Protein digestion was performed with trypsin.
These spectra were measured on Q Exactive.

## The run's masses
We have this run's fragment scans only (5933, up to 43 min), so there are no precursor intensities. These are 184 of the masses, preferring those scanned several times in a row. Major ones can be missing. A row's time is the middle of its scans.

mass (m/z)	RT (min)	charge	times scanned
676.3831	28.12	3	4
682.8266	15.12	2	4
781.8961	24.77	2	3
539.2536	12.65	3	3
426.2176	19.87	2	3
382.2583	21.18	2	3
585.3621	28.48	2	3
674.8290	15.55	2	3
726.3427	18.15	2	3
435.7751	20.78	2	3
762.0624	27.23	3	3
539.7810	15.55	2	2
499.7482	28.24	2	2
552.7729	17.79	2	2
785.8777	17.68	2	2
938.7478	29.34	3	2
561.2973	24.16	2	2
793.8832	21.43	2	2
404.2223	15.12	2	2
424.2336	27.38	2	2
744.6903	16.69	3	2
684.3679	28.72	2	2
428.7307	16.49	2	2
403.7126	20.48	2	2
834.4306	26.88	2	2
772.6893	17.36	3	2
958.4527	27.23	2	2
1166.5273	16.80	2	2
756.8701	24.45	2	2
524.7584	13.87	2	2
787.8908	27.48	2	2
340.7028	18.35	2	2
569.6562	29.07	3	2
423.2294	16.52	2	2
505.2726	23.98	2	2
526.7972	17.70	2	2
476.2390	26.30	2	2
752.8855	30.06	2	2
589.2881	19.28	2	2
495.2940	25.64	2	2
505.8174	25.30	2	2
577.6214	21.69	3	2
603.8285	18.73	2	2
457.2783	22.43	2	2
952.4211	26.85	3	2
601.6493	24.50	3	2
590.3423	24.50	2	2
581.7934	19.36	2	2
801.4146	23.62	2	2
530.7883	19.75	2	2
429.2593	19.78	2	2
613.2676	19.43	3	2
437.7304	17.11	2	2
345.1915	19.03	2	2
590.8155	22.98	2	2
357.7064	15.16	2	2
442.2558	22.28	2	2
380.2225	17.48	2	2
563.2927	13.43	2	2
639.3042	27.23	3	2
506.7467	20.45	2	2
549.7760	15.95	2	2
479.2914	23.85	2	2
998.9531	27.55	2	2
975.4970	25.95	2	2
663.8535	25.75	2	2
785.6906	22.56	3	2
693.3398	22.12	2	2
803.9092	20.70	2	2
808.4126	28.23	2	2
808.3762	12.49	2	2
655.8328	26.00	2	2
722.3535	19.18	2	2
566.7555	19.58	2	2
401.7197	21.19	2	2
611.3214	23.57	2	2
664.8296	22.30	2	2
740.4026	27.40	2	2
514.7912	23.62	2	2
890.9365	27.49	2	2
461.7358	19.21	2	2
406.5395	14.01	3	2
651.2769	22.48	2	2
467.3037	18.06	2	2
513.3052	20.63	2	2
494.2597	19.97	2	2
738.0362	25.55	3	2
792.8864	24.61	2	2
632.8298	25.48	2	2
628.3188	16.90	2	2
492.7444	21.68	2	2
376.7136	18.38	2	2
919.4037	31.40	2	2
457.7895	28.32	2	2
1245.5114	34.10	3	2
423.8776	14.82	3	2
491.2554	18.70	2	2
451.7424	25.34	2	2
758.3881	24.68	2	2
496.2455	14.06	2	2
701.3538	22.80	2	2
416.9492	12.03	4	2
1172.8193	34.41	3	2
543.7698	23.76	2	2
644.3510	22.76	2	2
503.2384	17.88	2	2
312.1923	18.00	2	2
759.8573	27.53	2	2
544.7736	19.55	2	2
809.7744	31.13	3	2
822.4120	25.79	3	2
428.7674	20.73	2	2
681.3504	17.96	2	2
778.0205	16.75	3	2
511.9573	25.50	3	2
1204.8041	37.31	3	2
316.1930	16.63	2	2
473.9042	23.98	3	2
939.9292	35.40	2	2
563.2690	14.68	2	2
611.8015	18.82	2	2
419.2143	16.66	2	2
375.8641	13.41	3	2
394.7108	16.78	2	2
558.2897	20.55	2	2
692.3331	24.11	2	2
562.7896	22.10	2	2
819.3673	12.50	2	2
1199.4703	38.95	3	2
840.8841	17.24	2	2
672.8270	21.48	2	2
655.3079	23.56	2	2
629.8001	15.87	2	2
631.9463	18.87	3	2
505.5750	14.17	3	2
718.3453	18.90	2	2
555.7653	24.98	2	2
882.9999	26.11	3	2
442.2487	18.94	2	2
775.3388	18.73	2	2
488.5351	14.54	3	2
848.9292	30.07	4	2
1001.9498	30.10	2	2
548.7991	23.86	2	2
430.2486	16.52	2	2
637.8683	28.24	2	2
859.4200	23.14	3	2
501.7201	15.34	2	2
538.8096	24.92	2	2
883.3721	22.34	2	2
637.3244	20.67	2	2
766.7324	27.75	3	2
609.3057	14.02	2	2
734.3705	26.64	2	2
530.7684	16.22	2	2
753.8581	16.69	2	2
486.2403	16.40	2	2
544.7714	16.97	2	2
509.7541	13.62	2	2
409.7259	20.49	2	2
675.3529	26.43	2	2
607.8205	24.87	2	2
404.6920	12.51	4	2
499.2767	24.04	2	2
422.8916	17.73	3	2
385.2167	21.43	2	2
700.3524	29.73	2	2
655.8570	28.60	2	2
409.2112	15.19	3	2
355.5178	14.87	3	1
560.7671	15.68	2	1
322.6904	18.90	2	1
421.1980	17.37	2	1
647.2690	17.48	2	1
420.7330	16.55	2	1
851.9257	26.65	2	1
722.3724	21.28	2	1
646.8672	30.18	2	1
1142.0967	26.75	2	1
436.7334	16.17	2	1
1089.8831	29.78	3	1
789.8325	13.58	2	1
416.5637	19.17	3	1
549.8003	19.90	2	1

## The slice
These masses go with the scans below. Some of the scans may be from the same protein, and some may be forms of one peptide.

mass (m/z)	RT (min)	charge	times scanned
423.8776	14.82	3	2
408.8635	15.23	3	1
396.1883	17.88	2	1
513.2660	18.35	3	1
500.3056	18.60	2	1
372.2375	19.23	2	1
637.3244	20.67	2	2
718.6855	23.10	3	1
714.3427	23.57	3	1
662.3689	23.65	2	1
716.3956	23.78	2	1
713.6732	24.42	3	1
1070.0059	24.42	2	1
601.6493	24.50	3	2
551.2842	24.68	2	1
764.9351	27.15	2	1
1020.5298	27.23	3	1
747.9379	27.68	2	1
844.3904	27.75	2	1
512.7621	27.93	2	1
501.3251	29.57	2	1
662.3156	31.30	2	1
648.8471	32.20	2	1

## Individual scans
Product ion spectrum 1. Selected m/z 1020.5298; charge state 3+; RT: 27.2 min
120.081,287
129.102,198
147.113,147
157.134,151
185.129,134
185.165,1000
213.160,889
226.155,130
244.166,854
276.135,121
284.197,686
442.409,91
Labelled peaks: y1 +K 147.11, y2 +P 244.17, b2 +VI 213.16, b3 +A 284.20, y1-H2O 129.10, y2-H2O 226.16, a2 185.17, internal IA-CO 157.13, internal IA 185.13, internal FQ 276.14, imm F 120.08
Sequence: VIALGSGIENDDKQHTTETTLFQFAVPK - uncertain

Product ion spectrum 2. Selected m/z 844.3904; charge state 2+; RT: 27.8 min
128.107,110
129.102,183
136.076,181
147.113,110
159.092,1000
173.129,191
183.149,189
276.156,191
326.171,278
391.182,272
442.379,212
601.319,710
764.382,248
Labelled peaks: y1 +K 147.11, y2 +E 276.16, y3 +D 391.18, y5 +PI 601.32, y6 +Y 764.38, y1-H2O 129.10, a2 173.13, internal PID 326.17, imm Y 136.08, imm W 159.09
Sequence: VTWDGMAYYPIDEK - probable

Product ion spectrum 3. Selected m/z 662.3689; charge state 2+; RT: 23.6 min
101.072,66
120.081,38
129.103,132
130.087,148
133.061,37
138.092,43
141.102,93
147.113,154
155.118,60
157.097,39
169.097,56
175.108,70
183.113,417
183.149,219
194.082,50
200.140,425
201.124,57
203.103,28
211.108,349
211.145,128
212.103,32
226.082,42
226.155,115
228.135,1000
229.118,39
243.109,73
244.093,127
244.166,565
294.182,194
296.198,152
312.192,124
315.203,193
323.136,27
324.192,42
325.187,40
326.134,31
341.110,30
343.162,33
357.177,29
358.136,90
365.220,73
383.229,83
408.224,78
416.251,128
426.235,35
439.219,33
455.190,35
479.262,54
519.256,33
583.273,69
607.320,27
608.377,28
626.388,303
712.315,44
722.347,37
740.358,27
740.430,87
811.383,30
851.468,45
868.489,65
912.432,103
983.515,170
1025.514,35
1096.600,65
Labelled peaks: y1 +K 147.11, y2 +P 244.17, y3 +A 315.20, y4 +T 416.25, y6 +PL 626.39, y7 +N 740.43, y8 +Q 868.49, y9 +D 983.52, y10 +I 1096.60, b2 +LN 228.14, y1-H2O 129.10, y1-NH3 130.09, y2-H2O 226.16, y6-H2O 608.38, y8-NH3 851.47, y8-NH3^2 426.24, b2-NH3 211.11, b3-NH3 324.19, b4-NH3 439.22, a2 200.14, internal AP-CO 141.10, internal AP 169.10, internal PL-CO 183.15, internal ID-CO 201.12, internal PL 211.15, internal NP 212.10, internal ID 229.12, internal QN 243.11, internal DQ 244.09, internal PLT-H2O 294.18, internal PLT 312.19, internal NPL 325.19, internal NID 343.16, internal IDQ 357.18, internal DQN 358.14, internal PLTA 383.23, internal DQNP 455.19, imm Q 101.07
Sequence: LNIDQNPLTAPK - secure

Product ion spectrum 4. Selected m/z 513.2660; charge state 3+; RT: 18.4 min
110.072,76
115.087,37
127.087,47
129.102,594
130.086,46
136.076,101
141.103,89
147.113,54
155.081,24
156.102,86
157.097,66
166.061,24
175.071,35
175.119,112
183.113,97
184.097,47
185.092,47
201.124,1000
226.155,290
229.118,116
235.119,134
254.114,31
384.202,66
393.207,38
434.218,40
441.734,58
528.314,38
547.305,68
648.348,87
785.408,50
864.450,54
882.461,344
Labelled peaks: y1 +R 175.12, y3 +MQ 434.22, y4 +L 547.31, y5 +T 648.35, y6 +H 785.41, y6^2 393.21, y7 +P 882.46, y7^2 441.73, b2 +DL 229.12, y6-H2O^2 384.20, y7-H2O 864.45, a2 201.12, internal SP-CO 157.10, internal SP 185.09, internal PK 226.16, internal PH 235.12, imm H 110.07
Sequence: DLDSPKPHTLMQR - secure

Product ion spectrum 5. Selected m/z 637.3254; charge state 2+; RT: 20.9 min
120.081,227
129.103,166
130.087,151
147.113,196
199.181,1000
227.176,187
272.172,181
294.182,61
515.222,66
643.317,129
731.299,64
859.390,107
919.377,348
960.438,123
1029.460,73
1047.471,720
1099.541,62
Labelled peaks: y1 +K 147.11, y2 +F 294.18, y8 859.39, y9 +T 960.44, y10 +S 1047.47, b2 +LI 227.18, y1-H2O 129.10, y1-NH3 130.09, y10-H2O 1029.46, a2 199.18, imm F 120.08
Sequence: LISTSEAQAGFK and a sodium ion in place of a proton (+21.982 Da), position not fixed by the fragments - uncertain

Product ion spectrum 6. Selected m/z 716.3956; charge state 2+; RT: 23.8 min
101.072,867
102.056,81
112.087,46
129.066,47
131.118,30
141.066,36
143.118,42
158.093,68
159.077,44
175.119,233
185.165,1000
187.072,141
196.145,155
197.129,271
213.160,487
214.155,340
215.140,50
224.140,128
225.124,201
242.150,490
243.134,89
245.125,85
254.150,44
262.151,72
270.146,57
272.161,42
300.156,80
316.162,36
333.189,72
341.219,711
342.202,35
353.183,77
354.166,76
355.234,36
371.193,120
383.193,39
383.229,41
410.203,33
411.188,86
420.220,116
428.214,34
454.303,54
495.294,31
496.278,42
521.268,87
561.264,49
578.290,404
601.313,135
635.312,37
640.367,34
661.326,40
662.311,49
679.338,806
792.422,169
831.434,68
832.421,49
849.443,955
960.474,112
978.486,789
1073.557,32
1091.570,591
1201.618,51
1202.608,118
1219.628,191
Labelled peaks: y1 +R 175.12, y2 +S 262.15, y3 +A 333.19, y4 +S 420.22, y5 +T 521.27, y6 +G 578.29, y7 +T 679.34, y8 +I 792.42, y9 +G 849.44, y10 +E 978.49, y11 +L 1091.57, y12 +Q 1219.63, b2 +VI 213.16, b3 +Q 341.22, b4 +L 454.30, b6 +EG 640.37, y1-NH3 158.09, y2-NH3 245.13, y3-NH3 316.16, y6-NH3 561.26, y7-H2O 661.33, y7-NH3 662.31, y9-H2O 831.43, y9-NH3 832.42, y10-H2O 960.47, y11-H2O 1073.56, y12-H2O 1201.62, y12-NH3 1202.61, y12-H2O^2 601.31, a2 185.17, internal TG-H2O 141.07, internal TG 159.08, internal EG 187.07, internal IT-H2O 197.13, internal IQ-CO 214.16, internal IT 215.14, internal LE-H2O 225.12, internal IQ 242.15, internal LE 243.13, internal GIT-H2O 254.15, internal GIT 272.16, internal LEG 300.16, internal QLE-H2O 353.18, internal IQL 355.23, internal QLE 371.19, internal QLEG 428.21, imm Q 101.07, imm E 102.06, imm R-NH3 112.09
Sequence: VIQLEGITGTSASR - secure

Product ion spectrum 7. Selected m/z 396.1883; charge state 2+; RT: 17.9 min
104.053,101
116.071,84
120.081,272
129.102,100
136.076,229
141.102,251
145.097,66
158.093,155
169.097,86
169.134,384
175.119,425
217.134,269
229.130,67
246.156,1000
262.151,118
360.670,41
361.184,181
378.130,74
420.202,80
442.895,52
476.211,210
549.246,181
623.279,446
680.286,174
Labelled peaks: y1 +R 175.12, y2 +A 246.16, y3 +D 361.18, y4 +D 476.21, y5 +F 623.28, y6^2 +P 360.67, b2 +AP 169.10, y1-NH3 158.09, y2-NH3 229.13, a2 141.10, internal FDD 378.13, imm F 120.08
Sequence: APFDDAR - secure

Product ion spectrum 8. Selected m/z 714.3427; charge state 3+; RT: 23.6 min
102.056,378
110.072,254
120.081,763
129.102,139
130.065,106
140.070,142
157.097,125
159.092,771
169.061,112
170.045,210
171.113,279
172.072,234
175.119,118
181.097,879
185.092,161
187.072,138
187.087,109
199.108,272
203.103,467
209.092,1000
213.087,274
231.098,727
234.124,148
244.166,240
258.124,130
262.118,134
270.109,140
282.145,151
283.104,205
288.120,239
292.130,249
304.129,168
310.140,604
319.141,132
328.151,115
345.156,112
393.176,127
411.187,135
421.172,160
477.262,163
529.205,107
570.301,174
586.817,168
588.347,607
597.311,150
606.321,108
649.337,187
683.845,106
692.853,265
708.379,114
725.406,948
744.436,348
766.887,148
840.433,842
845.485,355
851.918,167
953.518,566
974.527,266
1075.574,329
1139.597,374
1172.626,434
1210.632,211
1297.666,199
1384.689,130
Labelled peaks: y2 +PK 244.17, y5 +STR 588.35, y6 +H 725.41, y7 +D 840.43, y8 +I 953.52, y8^2 477.26, y9 +W 1139.60, y9^2 570.30, y10 +A 1210.63, y11 +S 1297.67, y11^2 649.34, y12 +S 1384.69, y12^2 692.85, y15^2 +GNF 851.92, b2 +(pyro)-QP 209.09, b3 +T 310.14, y1-H2O 129.10, y6-NH3 708.38, y10-NH3^2 597.31, y12-H2O^2 683.85, b3-H2O 292.13, b4-H2O 421.17, a2 181.10, a3 282.15, internal EG-H2O 169.06, internal PT-CO 171.11, internal GN 172.07, internal EG 187.07, internal PT 199.11, internal TE-CO 203.10, internal TE-H2O 213.09, internal TE 231.10, internal NF-CO 234.12, internal AW 258.12, internal NF 262.12, internal TEG-H2O 270.11, internal TEG 288.12, internal GNF 319.14, internal PTE 328.15, internal SAW 345.16, internal FSSA 393.18, imm E 102.06, imm H 110.07, imm F 120.08, imm W 159.09
Sequence: (pyro)-QPTEGNFSSAWIDHSTRPK - secure

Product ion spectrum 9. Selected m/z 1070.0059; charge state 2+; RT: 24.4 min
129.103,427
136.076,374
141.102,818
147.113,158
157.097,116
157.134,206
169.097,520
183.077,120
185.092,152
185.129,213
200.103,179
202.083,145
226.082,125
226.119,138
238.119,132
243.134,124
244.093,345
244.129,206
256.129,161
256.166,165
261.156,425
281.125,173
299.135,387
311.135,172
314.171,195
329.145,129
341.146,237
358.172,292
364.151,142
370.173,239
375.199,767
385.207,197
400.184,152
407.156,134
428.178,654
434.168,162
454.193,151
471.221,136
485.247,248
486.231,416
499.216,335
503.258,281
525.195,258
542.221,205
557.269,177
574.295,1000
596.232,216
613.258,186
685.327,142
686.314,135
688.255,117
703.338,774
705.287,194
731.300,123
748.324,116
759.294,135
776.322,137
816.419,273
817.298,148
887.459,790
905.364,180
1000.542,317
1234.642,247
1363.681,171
Labelled peaks: y1 +K 147.11, y2 +N 261.16, y3 +N 375.20, y4 +Q 503.26, y5 +A 574.30, y6 +E 703.34, y7 +I 816.42, y8 +A 887.46, y9 +I 1000.54, y11 +YA 1234.64, y12 +E 1363.68, b2 +AP 169.10, b3 +S 256.13, b4 +N 370.17, b5 +E 499.22, b6 +N 613.26, b7 +Y 776.32, b8 +E 905.36, y1-H2O 129.10, y2-NH3 244.13, y3-NH3 358.17, y4-H2O 485.25, y4-NH3 486.23, y5-NH3 557.27, y6-H2O 685.33, y6-NH3 686.31, b3-H2O 238.12, b6-NH3 596.23, b7-NH3 759.29, a2 141.10, a5 471.22, a7 748.32, internal PS-CO 157.10, internal AI-CO 157.13, internal PS 185.09, internal AI 185.13, internal AQ 200.10, internal SN 202.08, internal NE-H2O 226.08, internal IE 243.13, internal NE 244.09, internal AIA 256.17, internal PSN-H2O 281.13, internal PSN 299.14, internal EAQ-H2O 311.14, internal AIE 314.17, internal EAQ 329.15, internal EYA 364.15, internal AIEA 385.21, internal ENY 407.16, internal PSNE 428.18, internal PSNEN 542.22, internal PSNENY 705.29, imm Y 136.08
Sequence: APSNENYEYAIAIEAQNNK - secure

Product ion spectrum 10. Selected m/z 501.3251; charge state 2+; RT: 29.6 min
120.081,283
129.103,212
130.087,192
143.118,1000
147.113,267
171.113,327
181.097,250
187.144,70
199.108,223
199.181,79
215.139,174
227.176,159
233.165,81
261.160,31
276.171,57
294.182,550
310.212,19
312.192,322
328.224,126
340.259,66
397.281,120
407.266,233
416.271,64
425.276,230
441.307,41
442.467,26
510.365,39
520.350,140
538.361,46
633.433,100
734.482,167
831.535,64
Labelled peaks: y1 +K 147.11, y2 +F 294.18, y3 +L 407.27, y4 +I 520.35, y5 +L 633.43, y6 +T 734.48, y7 +P 831.54, y7^2 416.27, b2 +GI 171.11, y1-H2O 129.10, y1-NH3 130.09, y2-H2O 276.17, a2 143.12, internal PT-H2O 181.10, internal TL-CO 187.14, internal PT 199.11, internal LI-CO 199.18, internal TL 215.14, internal LI 227.18, internal LF-CO 233.17, internal LF 261.16, internal TLI-H2O 310.21, internal IPT 312.19, internal TLI 328.22, internal LIL 340.26, internal IPTL 425.28, internal TLIL 441.31, internal PTLIL 538.36, imm F 120.08
Sequence: GIPTLILFK - secure

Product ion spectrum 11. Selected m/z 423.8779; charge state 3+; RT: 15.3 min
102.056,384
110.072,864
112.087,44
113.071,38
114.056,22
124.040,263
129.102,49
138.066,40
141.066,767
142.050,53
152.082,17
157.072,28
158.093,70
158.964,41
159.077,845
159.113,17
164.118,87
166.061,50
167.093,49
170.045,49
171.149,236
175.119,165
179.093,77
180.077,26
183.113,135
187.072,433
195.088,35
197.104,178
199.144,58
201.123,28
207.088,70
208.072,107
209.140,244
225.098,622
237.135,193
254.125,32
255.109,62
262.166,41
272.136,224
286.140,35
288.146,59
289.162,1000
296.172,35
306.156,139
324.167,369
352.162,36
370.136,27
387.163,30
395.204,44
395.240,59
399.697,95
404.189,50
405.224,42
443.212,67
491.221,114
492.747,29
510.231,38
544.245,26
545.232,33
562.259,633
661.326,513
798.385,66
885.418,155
Labelled peaks: y1 +R 175.12, y2 +N 289.16, y3 +D 404.19, y4 +S 491.22, y5 +A 562.26, y6 +V 661.33, y7 +H 798.39, y7^2 399.70, y8 +S 885.42, y8^2 443.21, y9^2 +V 492.75, b2 +GE 187.07, b3 +V 286.14, y1-NH3 158.09, y2-NH3 272.14, y3-NH3 387.16, y5-H2O 544.25, y5-NH3 545.23, a2 159.08, internal VV-CO 171.15, internal SH-CO 197.10, internal VV 199.14, internal SH-H2O 207.09, internal HV-CO 209.14, internal SH 225.10, internal HV 237.14, internal VSH-H2O 306.16, internal VSH 324.17, internal SHVA 395.20, imm E 102.06, imm H 110.07, imm R-NH3 112.09
Sequence: GEVVSHVASDNR - secure

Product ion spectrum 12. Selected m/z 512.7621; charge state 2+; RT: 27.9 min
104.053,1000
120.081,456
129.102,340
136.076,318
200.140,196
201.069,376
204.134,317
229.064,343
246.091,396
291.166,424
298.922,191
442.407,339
Labelled peaks: y2 +GK 204.13, y3 +S 291.17, b2 +MN 246.09, y1-H2O 129.10, b2-NH3 229.06, imm M 104.05, imm F 120.08
Sequence: MNLFDLSGK - probable

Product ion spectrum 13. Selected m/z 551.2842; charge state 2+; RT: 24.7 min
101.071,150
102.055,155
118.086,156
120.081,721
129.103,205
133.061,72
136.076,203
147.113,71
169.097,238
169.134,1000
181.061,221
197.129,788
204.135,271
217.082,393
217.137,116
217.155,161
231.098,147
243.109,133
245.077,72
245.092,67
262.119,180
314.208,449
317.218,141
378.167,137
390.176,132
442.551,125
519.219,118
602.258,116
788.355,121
Labelled peaks: y1 +V 118.09, y2 +V 217.16, y3 +P 314.21, b2 +FN 262.12, b3 +Q 390.18, b4 +E 519.22, b7 +TPA 788.36, b2-NH3 245.09, b5-H2O 602.26, imm Q 101.07, imm E 102.06, imm F 120.08
Sequence: FNQETPAPVV - secure

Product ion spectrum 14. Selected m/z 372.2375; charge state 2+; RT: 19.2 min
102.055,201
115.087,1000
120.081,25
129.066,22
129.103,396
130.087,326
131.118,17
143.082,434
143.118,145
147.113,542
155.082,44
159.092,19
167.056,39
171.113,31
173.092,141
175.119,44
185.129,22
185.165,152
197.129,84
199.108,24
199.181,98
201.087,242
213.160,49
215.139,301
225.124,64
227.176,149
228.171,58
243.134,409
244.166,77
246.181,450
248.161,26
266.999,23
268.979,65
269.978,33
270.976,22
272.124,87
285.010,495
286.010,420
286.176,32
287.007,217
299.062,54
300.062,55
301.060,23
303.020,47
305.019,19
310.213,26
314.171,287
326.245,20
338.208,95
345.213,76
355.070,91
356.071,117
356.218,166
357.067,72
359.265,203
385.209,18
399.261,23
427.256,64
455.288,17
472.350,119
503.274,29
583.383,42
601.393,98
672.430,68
Labelled peaks: y1 +K 147.11, y2 +V 246.18, y3 +L 359.27, y4 +I 472.35, y5 +E 601.39, y6 +A 672.43, b2 +AA 143.08, b3 +E 272.12, b4 +I 385.21, y1-H2O 129.10, y1-NH3 130.09, y2-H2O 228.17, y5-H2O 583.38, a2 115.09, internal AEI 314.17, internal ILV 326.25, internal EIL-H2O 338.21, internal EIL 356.22, internal AEIL 427.26, internal EILV 455.29, imm E 102.06
Sequence: AAEILVK - secure

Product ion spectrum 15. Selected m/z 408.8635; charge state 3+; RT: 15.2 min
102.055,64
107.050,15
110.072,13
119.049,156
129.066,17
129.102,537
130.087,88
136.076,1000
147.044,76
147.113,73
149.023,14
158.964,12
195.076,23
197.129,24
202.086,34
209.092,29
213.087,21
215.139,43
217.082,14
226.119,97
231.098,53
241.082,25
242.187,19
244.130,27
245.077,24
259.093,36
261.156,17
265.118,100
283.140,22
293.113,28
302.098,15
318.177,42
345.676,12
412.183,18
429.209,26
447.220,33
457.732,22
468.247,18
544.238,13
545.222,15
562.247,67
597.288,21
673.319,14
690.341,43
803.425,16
Labelled peaks: y1 +K 147.11, y2 +N 261.16, y3 +G 318.18, y4 +E 447.22, y5 +D 562.25, y6 +K 690.34, y6^2 345.68, y7 +L 803.43, b2 +YE 293.11, y1-H2O 129.10, y1-NH3 130.09, y2-NH3 244.13, y4-H2O 429.21, y5-H2O 544.24, y5-NH3 545.22, y6-NH3 673.32, y8-H2O^2 457.73, a2 265.12, internal DE-CO 217.08, internal EE-CO 231.10, internal EE-H2O 241.08, internal LK 242.19, internal DE 245.08, internal EE 259.09, internal DEG 302.10, imm E 102.06, imm Y 136.08
Sequence: YEELKDEGNK - secure

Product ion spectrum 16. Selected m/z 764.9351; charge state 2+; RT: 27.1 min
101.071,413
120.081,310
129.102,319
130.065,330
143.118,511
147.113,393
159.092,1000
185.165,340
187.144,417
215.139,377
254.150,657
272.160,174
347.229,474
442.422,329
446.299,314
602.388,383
Labelled peaks: y1 +K 147.11, y3 +SL 347.23, y4 +V 446.30, y6 +GV 602.39, b2 +LT 215.14, b3 +G 272.16, y1-H2O 129.10, b3-H2O 254.15, a2 187.14, imm Q 101.07
Sequence: LTGLDGEQIGVVSLK - probable

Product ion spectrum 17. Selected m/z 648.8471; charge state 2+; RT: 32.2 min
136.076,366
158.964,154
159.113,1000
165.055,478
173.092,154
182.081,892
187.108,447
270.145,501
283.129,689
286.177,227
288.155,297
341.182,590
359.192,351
Labelled peaks: y1 +Y 182.08, y2 +T 283.13, b2 +SV 187.11, b3 +T 288.16, b4 +A 359.19, b3-H2O 270.15, b4-H2O 341.18, a2 159.11, internal TA 173.09, internal TAI 286.18, imm Y 136.08
Sequence: SVTAIVWTGVTY - probable

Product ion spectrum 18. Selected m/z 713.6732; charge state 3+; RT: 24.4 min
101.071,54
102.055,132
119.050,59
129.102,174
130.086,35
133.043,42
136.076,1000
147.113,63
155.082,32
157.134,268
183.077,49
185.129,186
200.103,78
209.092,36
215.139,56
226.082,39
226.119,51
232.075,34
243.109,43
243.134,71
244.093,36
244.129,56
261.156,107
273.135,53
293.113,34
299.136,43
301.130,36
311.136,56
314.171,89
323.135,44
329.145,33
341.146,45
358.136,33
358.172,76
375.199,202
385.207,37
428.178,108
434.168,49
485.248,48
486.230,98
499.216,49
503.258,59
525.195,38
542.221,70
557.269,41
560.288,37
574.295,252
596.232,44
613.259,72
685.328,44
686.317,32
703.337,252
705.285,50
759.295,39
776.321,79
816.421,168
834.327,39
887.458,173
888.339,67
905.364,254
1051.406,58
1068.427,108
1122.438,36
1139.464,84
Same neutral mass as scan 9, in a different charge state and at about the same time. Shared peaks include scan 9's y1, y2, y3, y4, y5, y6, y7 and y8.
Labelled peaks: y1 +K 147.11, y2 +N 261.16, y3 +N 375.20, y4 +Q 503.26, y5 +A 574.30, y6 +E 703.34, y7 +I 816.42, y8 +A 887.46, b5 499.22, b6 +N 613.26, b7 +Y 776.32, b8 +E 905.36, b9 +Y 1068.43, b10 +A 1139.46, y1-H2O 129.10, y1-NH3 130.09, y2-NH3 244.13, y3-NH3 358.17, y4-H2O 485.25, y4-NH3 486.23, y5-NH3 557.27, y6-H2O 685.33, y6-NH3 686.32, b6-NH3 596.23, b7-NH3 759.30, b8-NH3 888.34, b9-NH3 1051.41, b10-NH3 1122.44, internal AI-CO 157.13, internal AI 185.13, internal AQ 200.10, internal IE-CO 215.14, internal NE-H2O 226.08, internal QN 243.11, internal IE 243.13, internal NE 244.09, internal YE 293.11, internal PSN 299.14, internal EAQ-H2O 311.14, internal AIE 314.17, internal EAQ 329.15, internal NEN 358.14, internal AIEA 385.21, internal PSNE 428.18, internal PSNEN 542.22, internal PSNENY 705.29, imm Q 101.07, imm E 102.06, imm Y 136.08
Sequence: APSNENYEYAIAIEAQNNK - secure

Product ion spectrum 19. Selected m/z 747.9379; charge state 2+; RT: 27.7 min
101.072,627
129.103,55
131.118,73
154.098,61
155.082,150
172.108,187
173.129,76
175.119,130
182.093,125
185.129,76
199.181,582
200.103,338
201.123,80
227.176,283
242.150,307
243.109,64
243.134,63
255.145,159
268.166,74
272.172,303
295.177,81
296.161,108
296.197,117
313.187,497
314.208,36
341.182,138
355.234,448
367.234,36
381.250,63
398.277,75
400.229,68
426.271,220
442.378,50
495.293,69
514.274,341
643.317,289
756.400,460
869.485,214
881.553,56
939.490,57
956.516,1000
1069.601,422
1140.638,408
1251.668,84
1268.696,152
Labelled peaks: y1 +R 175.12, y2 +P 272.17, y3 +Q 400.23, y4 +N 514.27, y5 +E 643.32, y6 +L 756.40, y7 +I 869.49, y8 +S 956.52, y9 +I 1069.60, y10 +A 1140.64, y11 +Q 1268.70, b2 +IL 227.18, b3 +Q 355.23, b4 +A 426.27, y2-NH3 255.15, y8-NH3 939.49, y11-NH3 1251.67, a2 199.18, a4 398.28, internal QA-CO 172.11, internal IS-CO 173.13, internal AI 185.13, internal QA 200.10, internal IS 201.12, internal LQ 242.15, internal NQ 243.11, internal LE 243.13, internal ISI-H2O 296.20, internal LQA 313.19, internal ISI 314.21, imm Q 101.07
Sequence: ILQAISILENQPR - secure

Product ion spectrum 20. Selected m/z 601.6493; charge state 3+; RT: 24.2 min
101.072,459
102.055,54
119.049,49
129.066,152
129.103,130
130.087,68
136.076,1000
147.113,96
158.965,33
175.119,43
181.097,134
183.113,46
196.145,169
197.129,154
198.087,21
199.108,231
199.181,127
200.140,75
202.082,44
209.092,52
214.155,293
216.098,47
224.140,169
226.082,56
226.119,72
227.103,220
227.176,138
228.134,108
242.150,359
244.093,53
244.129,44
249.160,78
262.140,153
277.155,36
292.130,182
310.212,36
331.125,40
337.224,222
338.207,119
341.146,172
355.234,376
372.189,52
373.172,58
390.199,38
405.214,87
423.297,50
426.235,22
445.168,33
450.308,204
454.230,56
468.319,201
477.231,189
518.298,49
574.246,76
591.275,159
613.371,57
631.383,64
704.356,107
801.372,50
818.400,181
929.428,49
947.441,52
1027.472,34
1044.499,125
Labelled peaks: y1 +K 147.11, y2 +D 262.14, y3 +Q 390.20, y4 +S 477.23, y5 +N 591.28, y6 +L 704.36, y7 +N 818.40, y8 +E 947.44, y9 +P 1044.50, b2 +QI 242.15, b3 +I 355.23, b4 +I 468.32, b5 +Y 631.38, y1-H2O 129.10, y1-NH3 130.09, y2-H2O 244.13, y3-H2O 372.19, y3-NH3 373.17, y5-NH3 574.25, y7-NH3 801.37, y8-H2O 929.43, y9-NH3 1027.47, b2-H2O 224.14, b3-H2O 337.22, b3-NH3 338.21, b4-H2O 450.31, b5-H2O 613.37, a1 101.07, a2 214.16, internal SQ-H2O 198.09, internal PE-CO 199.11, internal II-CO 199.18, internal NL-CO 200.14, internal NS 202.08, internal PE-H2O 209.09, internal SQ 216.10, internal EN-H2O 226.08, internal QP 226.12, internal PE 227.10, internal II 227.18, internal NL 228.13, internal EN 244.09, internal IY-CO 249.16, internal IY 277.16, internal YQ 292.13, internal SQD 331.13, internal PEN 341.15, internal IYQ 405.21, internal NSQD 445.17, internal PENL 454.23, internal IIYQ 518.30, imm E 102.06, imm Y 136.08
Sequence: QIIIYQPENLNSQDK - secure

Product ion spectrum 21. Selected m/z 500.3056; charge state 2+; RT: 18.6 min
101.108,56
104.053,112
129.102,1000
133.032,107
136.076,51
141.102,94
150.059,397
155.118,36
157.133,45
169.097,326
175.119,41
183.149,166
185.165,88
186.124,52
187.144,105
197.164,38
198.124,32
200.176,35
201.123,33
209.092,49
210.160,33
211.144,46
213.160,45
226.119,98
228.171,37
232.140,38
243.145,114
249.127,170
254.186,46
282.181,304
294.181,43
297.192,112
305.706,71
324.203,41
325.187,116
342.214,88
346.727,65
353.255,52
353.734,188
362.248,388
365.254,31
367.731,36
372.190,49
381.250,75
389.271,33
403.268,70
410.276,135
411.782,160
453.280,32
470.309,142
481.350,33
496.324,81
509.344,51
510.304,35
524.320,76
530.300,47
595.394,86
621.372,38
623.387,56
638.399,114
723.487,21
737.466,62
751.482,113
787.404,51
Labelled peaks: y1 +M 150.06, y2 +V 249.13, y5 +PAI 530.30, b2 +KV 228.17, b3 +N 342.21, b4 +K 470.31, b6 +PA 638.40, b7 +I 751.48, b2-H2O 210.16, b2-NH3 211.14, b3-H2O 324.20, b3-NH3 325.19, b4-NH3 453.28, b6-NH3 621.37, b7-NH3^2 367.73, a1 101.11, a2 200.18, a7 723.49, internal PAI 282.18, internal KPA 297.19, internal PAIV 381.25, internal KPAI 410.28, imm M 104.05
Sequence: KVNKPAIVM - secure

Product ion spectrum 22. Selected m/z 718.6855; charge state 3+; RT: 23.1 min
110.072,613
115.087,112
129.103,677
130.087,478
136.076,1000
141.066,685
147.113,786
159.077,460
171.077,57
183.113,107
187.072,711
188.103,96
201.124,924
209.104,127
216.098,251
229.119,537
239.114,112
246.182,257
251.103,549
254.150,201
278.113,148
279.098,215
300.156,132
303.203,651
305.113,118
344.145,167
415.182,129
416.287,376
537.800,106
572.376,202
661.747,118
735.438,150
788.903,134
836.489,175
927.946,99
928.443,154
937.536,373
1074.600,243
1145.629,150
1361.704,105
Labelled peaks: y1 +K 147.11, y2 +V 246.18, y3 +G 303.20, y4 +L 416.29, y6 +GV 572.38, y7 +Y 735.44, y8 +T 836.49, y9 +T 937.54, y10 +H 1074.60, y10^2 537.80, y11 +A 1145.63, y13 +SE 1361.70, y15^2 +NT 788.90, y17^2 +DY 927.95, b2 +AD 187.07, b3 +I 300.16, b4 +D 415.18, y1-H2O 129.10, y1-NH3 130.09, a2 159.08, internal NT-CO 188.10, internal DI-CO 201.12, internal AH 209.10, internal NT 216.10, internal DI 229.12, internal HT 239.11, internal DY-CO 251.10, internal YN 278.11, internal DY 279.10, internal DID 344.15, imm H 110.07, imm Y 136.08, y17^2 iso1 928.44
Sequence: ADIDYNTSEAHTTYGVLGVK - secure

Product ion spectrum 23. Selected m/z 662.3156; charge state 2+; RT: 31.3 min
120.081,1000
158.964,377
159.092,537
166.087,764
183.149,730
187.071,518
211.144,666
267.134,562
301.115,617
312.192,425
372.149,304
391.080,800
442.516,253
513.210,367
Labelled peaks: y1 +F 166.09, y2 +T 267.13, b2 +GE 187.07, b3 +N 301.12, b4 +A 372.15, internal PI-CO 183.15, internal PI 211.14, internal PIT 312.19, imm F 120.08, imm W 159.09
Sequence: GENAWPITSTTF - probable

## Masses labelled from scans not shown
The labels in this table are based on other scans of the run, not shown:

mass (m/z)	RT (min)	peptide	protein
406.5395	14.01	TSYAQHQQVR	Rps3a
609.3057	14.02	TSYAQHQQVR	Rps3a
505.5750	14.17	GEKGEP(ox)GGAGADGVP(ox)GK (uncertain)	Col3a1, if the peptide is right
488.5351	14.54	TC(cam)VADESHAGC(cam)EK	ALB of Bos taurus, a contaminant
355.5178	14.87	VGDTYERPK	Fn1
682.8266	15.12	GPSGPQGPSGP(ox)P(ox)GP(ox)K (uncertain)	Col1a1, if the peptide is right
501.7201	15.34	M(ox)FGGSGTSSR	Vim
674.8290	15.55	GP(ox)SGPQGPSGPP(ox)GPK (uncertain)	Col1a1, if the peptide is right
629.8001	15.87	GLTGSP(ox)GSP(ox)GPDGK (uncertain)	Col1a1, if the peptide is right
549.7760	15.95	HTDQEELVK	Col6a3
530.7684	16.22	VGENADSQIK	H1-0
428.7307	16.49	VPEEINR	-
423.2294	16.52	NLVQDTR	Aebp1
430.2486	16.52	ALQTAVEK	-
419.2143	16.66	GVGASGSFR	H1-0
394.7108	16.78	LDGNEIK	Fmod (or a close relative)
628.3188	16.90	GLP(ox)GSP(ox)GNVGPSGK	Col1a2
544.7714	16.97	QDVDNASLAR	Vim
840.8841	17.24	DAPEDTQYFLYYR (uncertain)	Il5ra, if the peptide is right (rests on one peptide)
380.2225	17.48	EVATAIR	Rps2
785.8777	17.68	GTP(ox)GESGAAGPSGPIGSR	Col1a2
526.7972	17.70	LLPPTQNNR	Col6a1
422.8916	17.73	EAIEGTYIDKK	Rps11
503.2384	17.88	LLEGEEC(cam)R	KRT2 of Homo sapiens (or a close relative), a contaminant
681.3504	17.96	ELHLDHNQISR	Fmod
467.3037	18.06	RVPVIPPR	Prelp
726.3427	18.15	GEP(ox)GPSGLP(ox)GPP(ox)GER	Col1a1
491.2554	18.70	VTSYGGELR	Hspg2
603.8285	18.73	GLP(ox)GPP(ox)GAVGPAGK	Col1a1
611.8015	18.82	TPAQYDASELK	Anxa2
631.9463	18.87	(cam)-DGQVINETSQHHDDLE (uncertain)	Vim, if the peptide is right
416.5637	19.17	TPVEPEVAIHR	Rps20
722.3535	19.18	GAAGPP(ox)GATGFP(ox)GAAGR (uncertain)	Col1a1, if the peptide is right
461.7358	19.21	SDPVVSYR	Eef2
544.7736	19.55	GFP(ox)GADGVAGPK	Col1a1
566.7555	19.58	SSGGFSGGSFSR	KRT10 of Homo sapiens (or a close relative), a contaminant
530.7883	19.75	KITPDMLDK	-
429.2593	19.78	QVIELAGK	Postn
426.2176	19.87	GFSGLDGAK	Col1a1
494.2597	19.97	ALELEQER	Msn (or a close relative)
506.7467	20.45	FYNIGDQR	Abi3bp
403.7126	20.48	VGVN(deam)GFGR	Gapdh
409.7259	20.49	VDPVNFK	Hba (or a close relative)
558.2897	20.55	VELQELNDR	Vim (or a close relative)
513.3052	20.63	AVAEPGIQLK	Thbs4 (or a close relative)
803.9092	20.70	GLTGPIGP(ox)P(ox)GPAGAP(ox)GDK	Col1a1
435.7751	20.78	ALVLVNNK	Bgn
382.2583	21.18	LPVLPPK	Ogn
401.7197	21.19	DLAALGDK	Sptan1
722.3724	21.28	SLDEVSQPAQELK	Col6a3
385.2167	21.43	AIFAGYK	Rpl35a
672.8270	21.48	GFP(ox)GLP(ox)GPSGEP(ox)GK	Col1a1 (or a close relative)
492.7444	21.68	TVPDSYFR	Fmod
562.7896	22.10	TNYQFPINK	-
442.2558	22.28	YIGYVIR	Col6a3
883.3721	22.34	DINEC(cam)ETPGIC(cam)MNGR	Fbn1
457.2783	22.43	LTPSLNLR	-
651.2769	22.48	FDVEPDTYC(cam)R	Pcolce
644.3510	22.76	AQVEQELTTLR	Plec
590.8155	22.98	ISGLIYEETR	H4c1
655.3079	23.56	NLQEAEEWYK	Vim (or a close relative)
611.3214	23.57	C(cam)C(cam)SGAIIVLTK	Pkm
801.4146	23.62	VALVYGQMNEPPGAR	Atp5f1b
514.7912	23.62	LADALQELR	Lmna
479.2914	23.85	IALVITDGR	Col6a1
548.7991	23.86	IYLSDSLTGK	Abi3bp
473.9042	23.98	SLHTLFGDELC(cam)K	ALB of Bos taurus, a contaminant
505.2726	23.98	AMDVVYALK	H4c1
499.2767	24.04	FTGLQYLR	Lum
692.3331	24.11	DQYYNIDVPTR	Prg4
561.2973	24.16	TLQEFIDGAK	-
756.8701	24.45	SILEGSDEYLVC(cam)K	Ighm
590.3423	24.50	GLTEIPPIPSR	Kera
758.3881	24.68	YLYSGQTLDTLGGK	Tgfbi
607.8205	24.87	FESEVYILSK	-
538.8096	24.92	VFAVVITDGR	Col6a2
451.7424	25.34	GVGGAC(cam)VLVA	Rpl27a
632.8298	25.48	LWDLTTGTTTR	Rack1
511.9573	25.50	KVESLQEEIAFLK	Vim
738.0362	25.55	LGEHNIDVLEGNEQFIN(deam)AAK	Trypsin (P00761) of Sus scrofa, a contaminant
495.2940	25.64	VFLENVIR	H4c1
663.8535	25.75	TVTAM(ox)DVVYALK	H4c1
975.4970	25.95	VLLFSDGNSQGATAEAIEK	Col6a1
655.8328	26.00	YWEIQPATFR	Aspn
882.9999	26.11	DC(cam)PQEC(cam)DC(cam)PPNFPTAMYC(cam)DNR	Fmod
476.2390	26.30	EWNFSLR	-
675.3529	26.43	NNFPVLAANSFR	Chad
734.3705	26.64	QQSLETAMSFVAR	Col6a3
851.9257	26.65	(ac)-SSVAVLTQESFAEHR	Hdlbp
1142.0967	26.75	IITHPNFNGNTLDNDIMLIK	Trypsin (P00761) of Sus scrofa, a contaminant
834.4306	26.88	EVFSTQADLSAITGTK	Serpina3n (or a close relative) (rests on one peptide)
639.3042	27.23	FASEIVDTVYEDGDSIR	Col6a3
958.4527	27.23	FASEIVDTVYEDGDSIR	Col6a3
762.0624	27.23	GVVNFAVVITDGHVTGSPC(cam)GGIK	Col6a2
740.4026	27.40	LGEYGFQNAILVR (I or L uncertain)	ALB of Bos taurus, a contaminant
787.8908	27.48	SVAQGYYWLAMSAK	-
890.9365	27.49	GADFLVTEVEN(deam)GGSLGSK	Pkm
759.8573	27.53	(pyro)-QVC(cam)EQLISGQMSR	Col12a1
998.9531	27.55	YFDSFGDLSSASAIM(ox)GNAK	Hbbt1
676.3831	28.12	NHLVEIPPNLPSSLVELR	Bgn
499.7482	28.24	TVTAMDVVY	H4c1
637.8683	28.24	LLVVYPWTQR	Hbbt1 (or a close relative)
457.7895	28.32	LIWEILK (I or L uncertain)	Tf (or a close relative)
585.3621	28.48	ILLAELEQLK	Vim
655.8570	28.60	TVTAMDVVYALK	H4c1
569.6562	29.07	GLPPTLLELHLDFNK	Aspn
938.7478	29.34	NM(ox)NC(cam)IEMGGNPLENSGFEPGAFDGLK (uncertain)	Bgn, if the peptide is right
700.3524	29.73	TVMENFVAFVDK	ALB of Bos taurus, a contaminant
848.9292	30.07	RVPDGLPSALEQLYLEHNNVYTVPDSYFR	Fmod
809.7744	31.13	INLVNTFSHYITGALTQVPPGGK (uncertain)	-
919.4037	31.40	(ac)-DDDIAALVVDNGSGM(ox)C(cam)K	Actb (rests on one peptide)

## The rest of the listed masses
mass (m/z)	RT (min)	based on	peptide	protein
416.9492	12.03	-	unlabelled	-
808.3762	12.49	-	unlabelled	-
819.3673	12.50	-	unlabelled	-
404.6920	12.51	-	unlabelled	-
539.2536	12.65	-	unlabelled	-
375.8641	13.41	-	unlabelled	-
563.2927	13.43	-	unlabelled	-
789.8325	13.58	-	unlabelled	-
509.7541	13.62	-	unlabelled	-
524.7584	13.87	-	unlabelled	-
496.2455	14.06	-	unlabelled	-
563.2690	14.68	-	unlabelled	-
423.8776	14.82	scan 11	GEVVSHVASDNR	-
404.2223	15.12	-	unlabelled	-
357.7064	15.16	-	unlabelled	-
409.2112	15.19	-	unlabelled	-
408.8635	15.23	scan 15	YEELKDEGNK	-
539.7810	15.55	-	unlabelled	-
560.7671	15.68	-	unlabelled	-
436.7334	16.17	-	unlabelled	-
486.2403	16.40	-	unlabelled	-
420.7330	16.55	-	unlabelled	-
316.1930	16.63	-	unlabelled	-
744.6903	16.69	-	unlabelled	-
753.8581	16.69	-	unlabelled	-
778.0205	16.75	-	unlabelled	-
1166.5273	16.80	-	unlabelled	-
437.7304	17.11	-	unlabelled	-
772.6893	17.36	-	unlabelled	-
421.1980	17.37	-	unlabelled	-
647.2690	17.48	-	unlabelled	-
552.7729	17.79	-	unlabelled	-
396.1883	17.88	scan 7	APFDDAR	-
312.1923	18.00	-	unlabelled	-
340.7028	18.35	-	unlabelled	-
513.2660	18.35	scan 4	DLDSPKPHTLMQR	-
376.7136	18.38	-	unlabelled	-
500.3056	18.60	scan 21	KVNKPAIVM	-
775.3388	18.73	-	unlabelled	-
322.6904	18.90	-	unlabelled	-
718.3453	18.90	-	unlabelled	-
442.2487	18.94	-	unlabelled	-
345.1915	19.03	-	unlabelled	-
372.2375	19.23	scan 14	AAEILVK	-
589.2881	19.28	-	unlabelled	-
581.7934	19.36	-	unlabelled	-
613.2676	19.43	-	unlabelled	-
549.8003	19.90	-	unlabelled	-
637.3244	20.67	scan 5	LISTSEAQAGFK + a sodium ion in place of a proton (+21.982 Da) (site open) (only a guess)	-
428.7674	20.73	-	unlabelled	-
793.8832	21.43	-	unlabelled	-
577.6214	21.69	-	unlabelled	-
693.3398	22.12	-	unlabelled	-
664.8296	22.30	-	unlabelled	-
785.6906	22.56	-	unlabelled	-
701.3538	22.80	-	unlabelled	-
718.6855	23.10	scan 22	ADIDYNTSEAHTTYGVLGVK	-
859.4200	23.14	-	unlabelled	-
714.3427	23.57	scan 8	(pyro)-QPTEGNFSSAWIDHSTRPK	-
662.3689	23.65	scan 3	LNIDQNPLTAPK	-
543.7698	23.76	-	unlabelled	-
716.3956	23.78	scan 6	VIQLEGITGTSASR	-
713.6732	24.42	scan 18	APSNENYEYAIAIEAQNNK	-
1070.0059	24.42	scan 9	APSNENYEYAIAIEAQNNK	-
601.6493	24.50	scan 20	QIIIYQPENLNSQDK	-
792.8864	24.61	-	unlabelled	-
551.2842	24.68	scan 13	FNQETPAPVV	-
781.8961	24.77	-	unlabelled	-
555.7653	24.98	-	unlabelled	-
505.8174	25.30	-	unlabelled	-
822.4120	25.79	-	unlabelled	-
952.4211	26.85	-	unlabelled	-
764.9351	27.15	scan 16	LTGLDGEQIGVVSLK	-
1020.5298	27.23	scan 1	VIALGSGIENDDKQHTTETTLFQFAVPK (uncertain)	-
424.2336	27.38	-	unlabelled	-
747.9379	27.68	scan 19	ILQAISILENQPR	-
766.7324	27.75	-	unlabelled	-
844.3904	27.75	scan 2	VTWDGMAYYPIDEK	-
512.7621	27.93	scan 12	MNLFDLSGK	-
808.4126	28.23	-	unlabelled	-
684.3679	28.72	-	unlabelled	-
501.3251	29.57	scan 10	GIPTLILFK	-
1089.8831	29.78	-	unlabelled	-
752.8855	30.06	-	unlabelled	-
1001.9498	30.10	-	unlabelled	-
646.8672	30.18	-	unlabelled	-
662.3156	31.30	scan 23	GENAWPITSTTF	-
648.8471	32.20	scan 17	SVTAIVWTGVTY	-
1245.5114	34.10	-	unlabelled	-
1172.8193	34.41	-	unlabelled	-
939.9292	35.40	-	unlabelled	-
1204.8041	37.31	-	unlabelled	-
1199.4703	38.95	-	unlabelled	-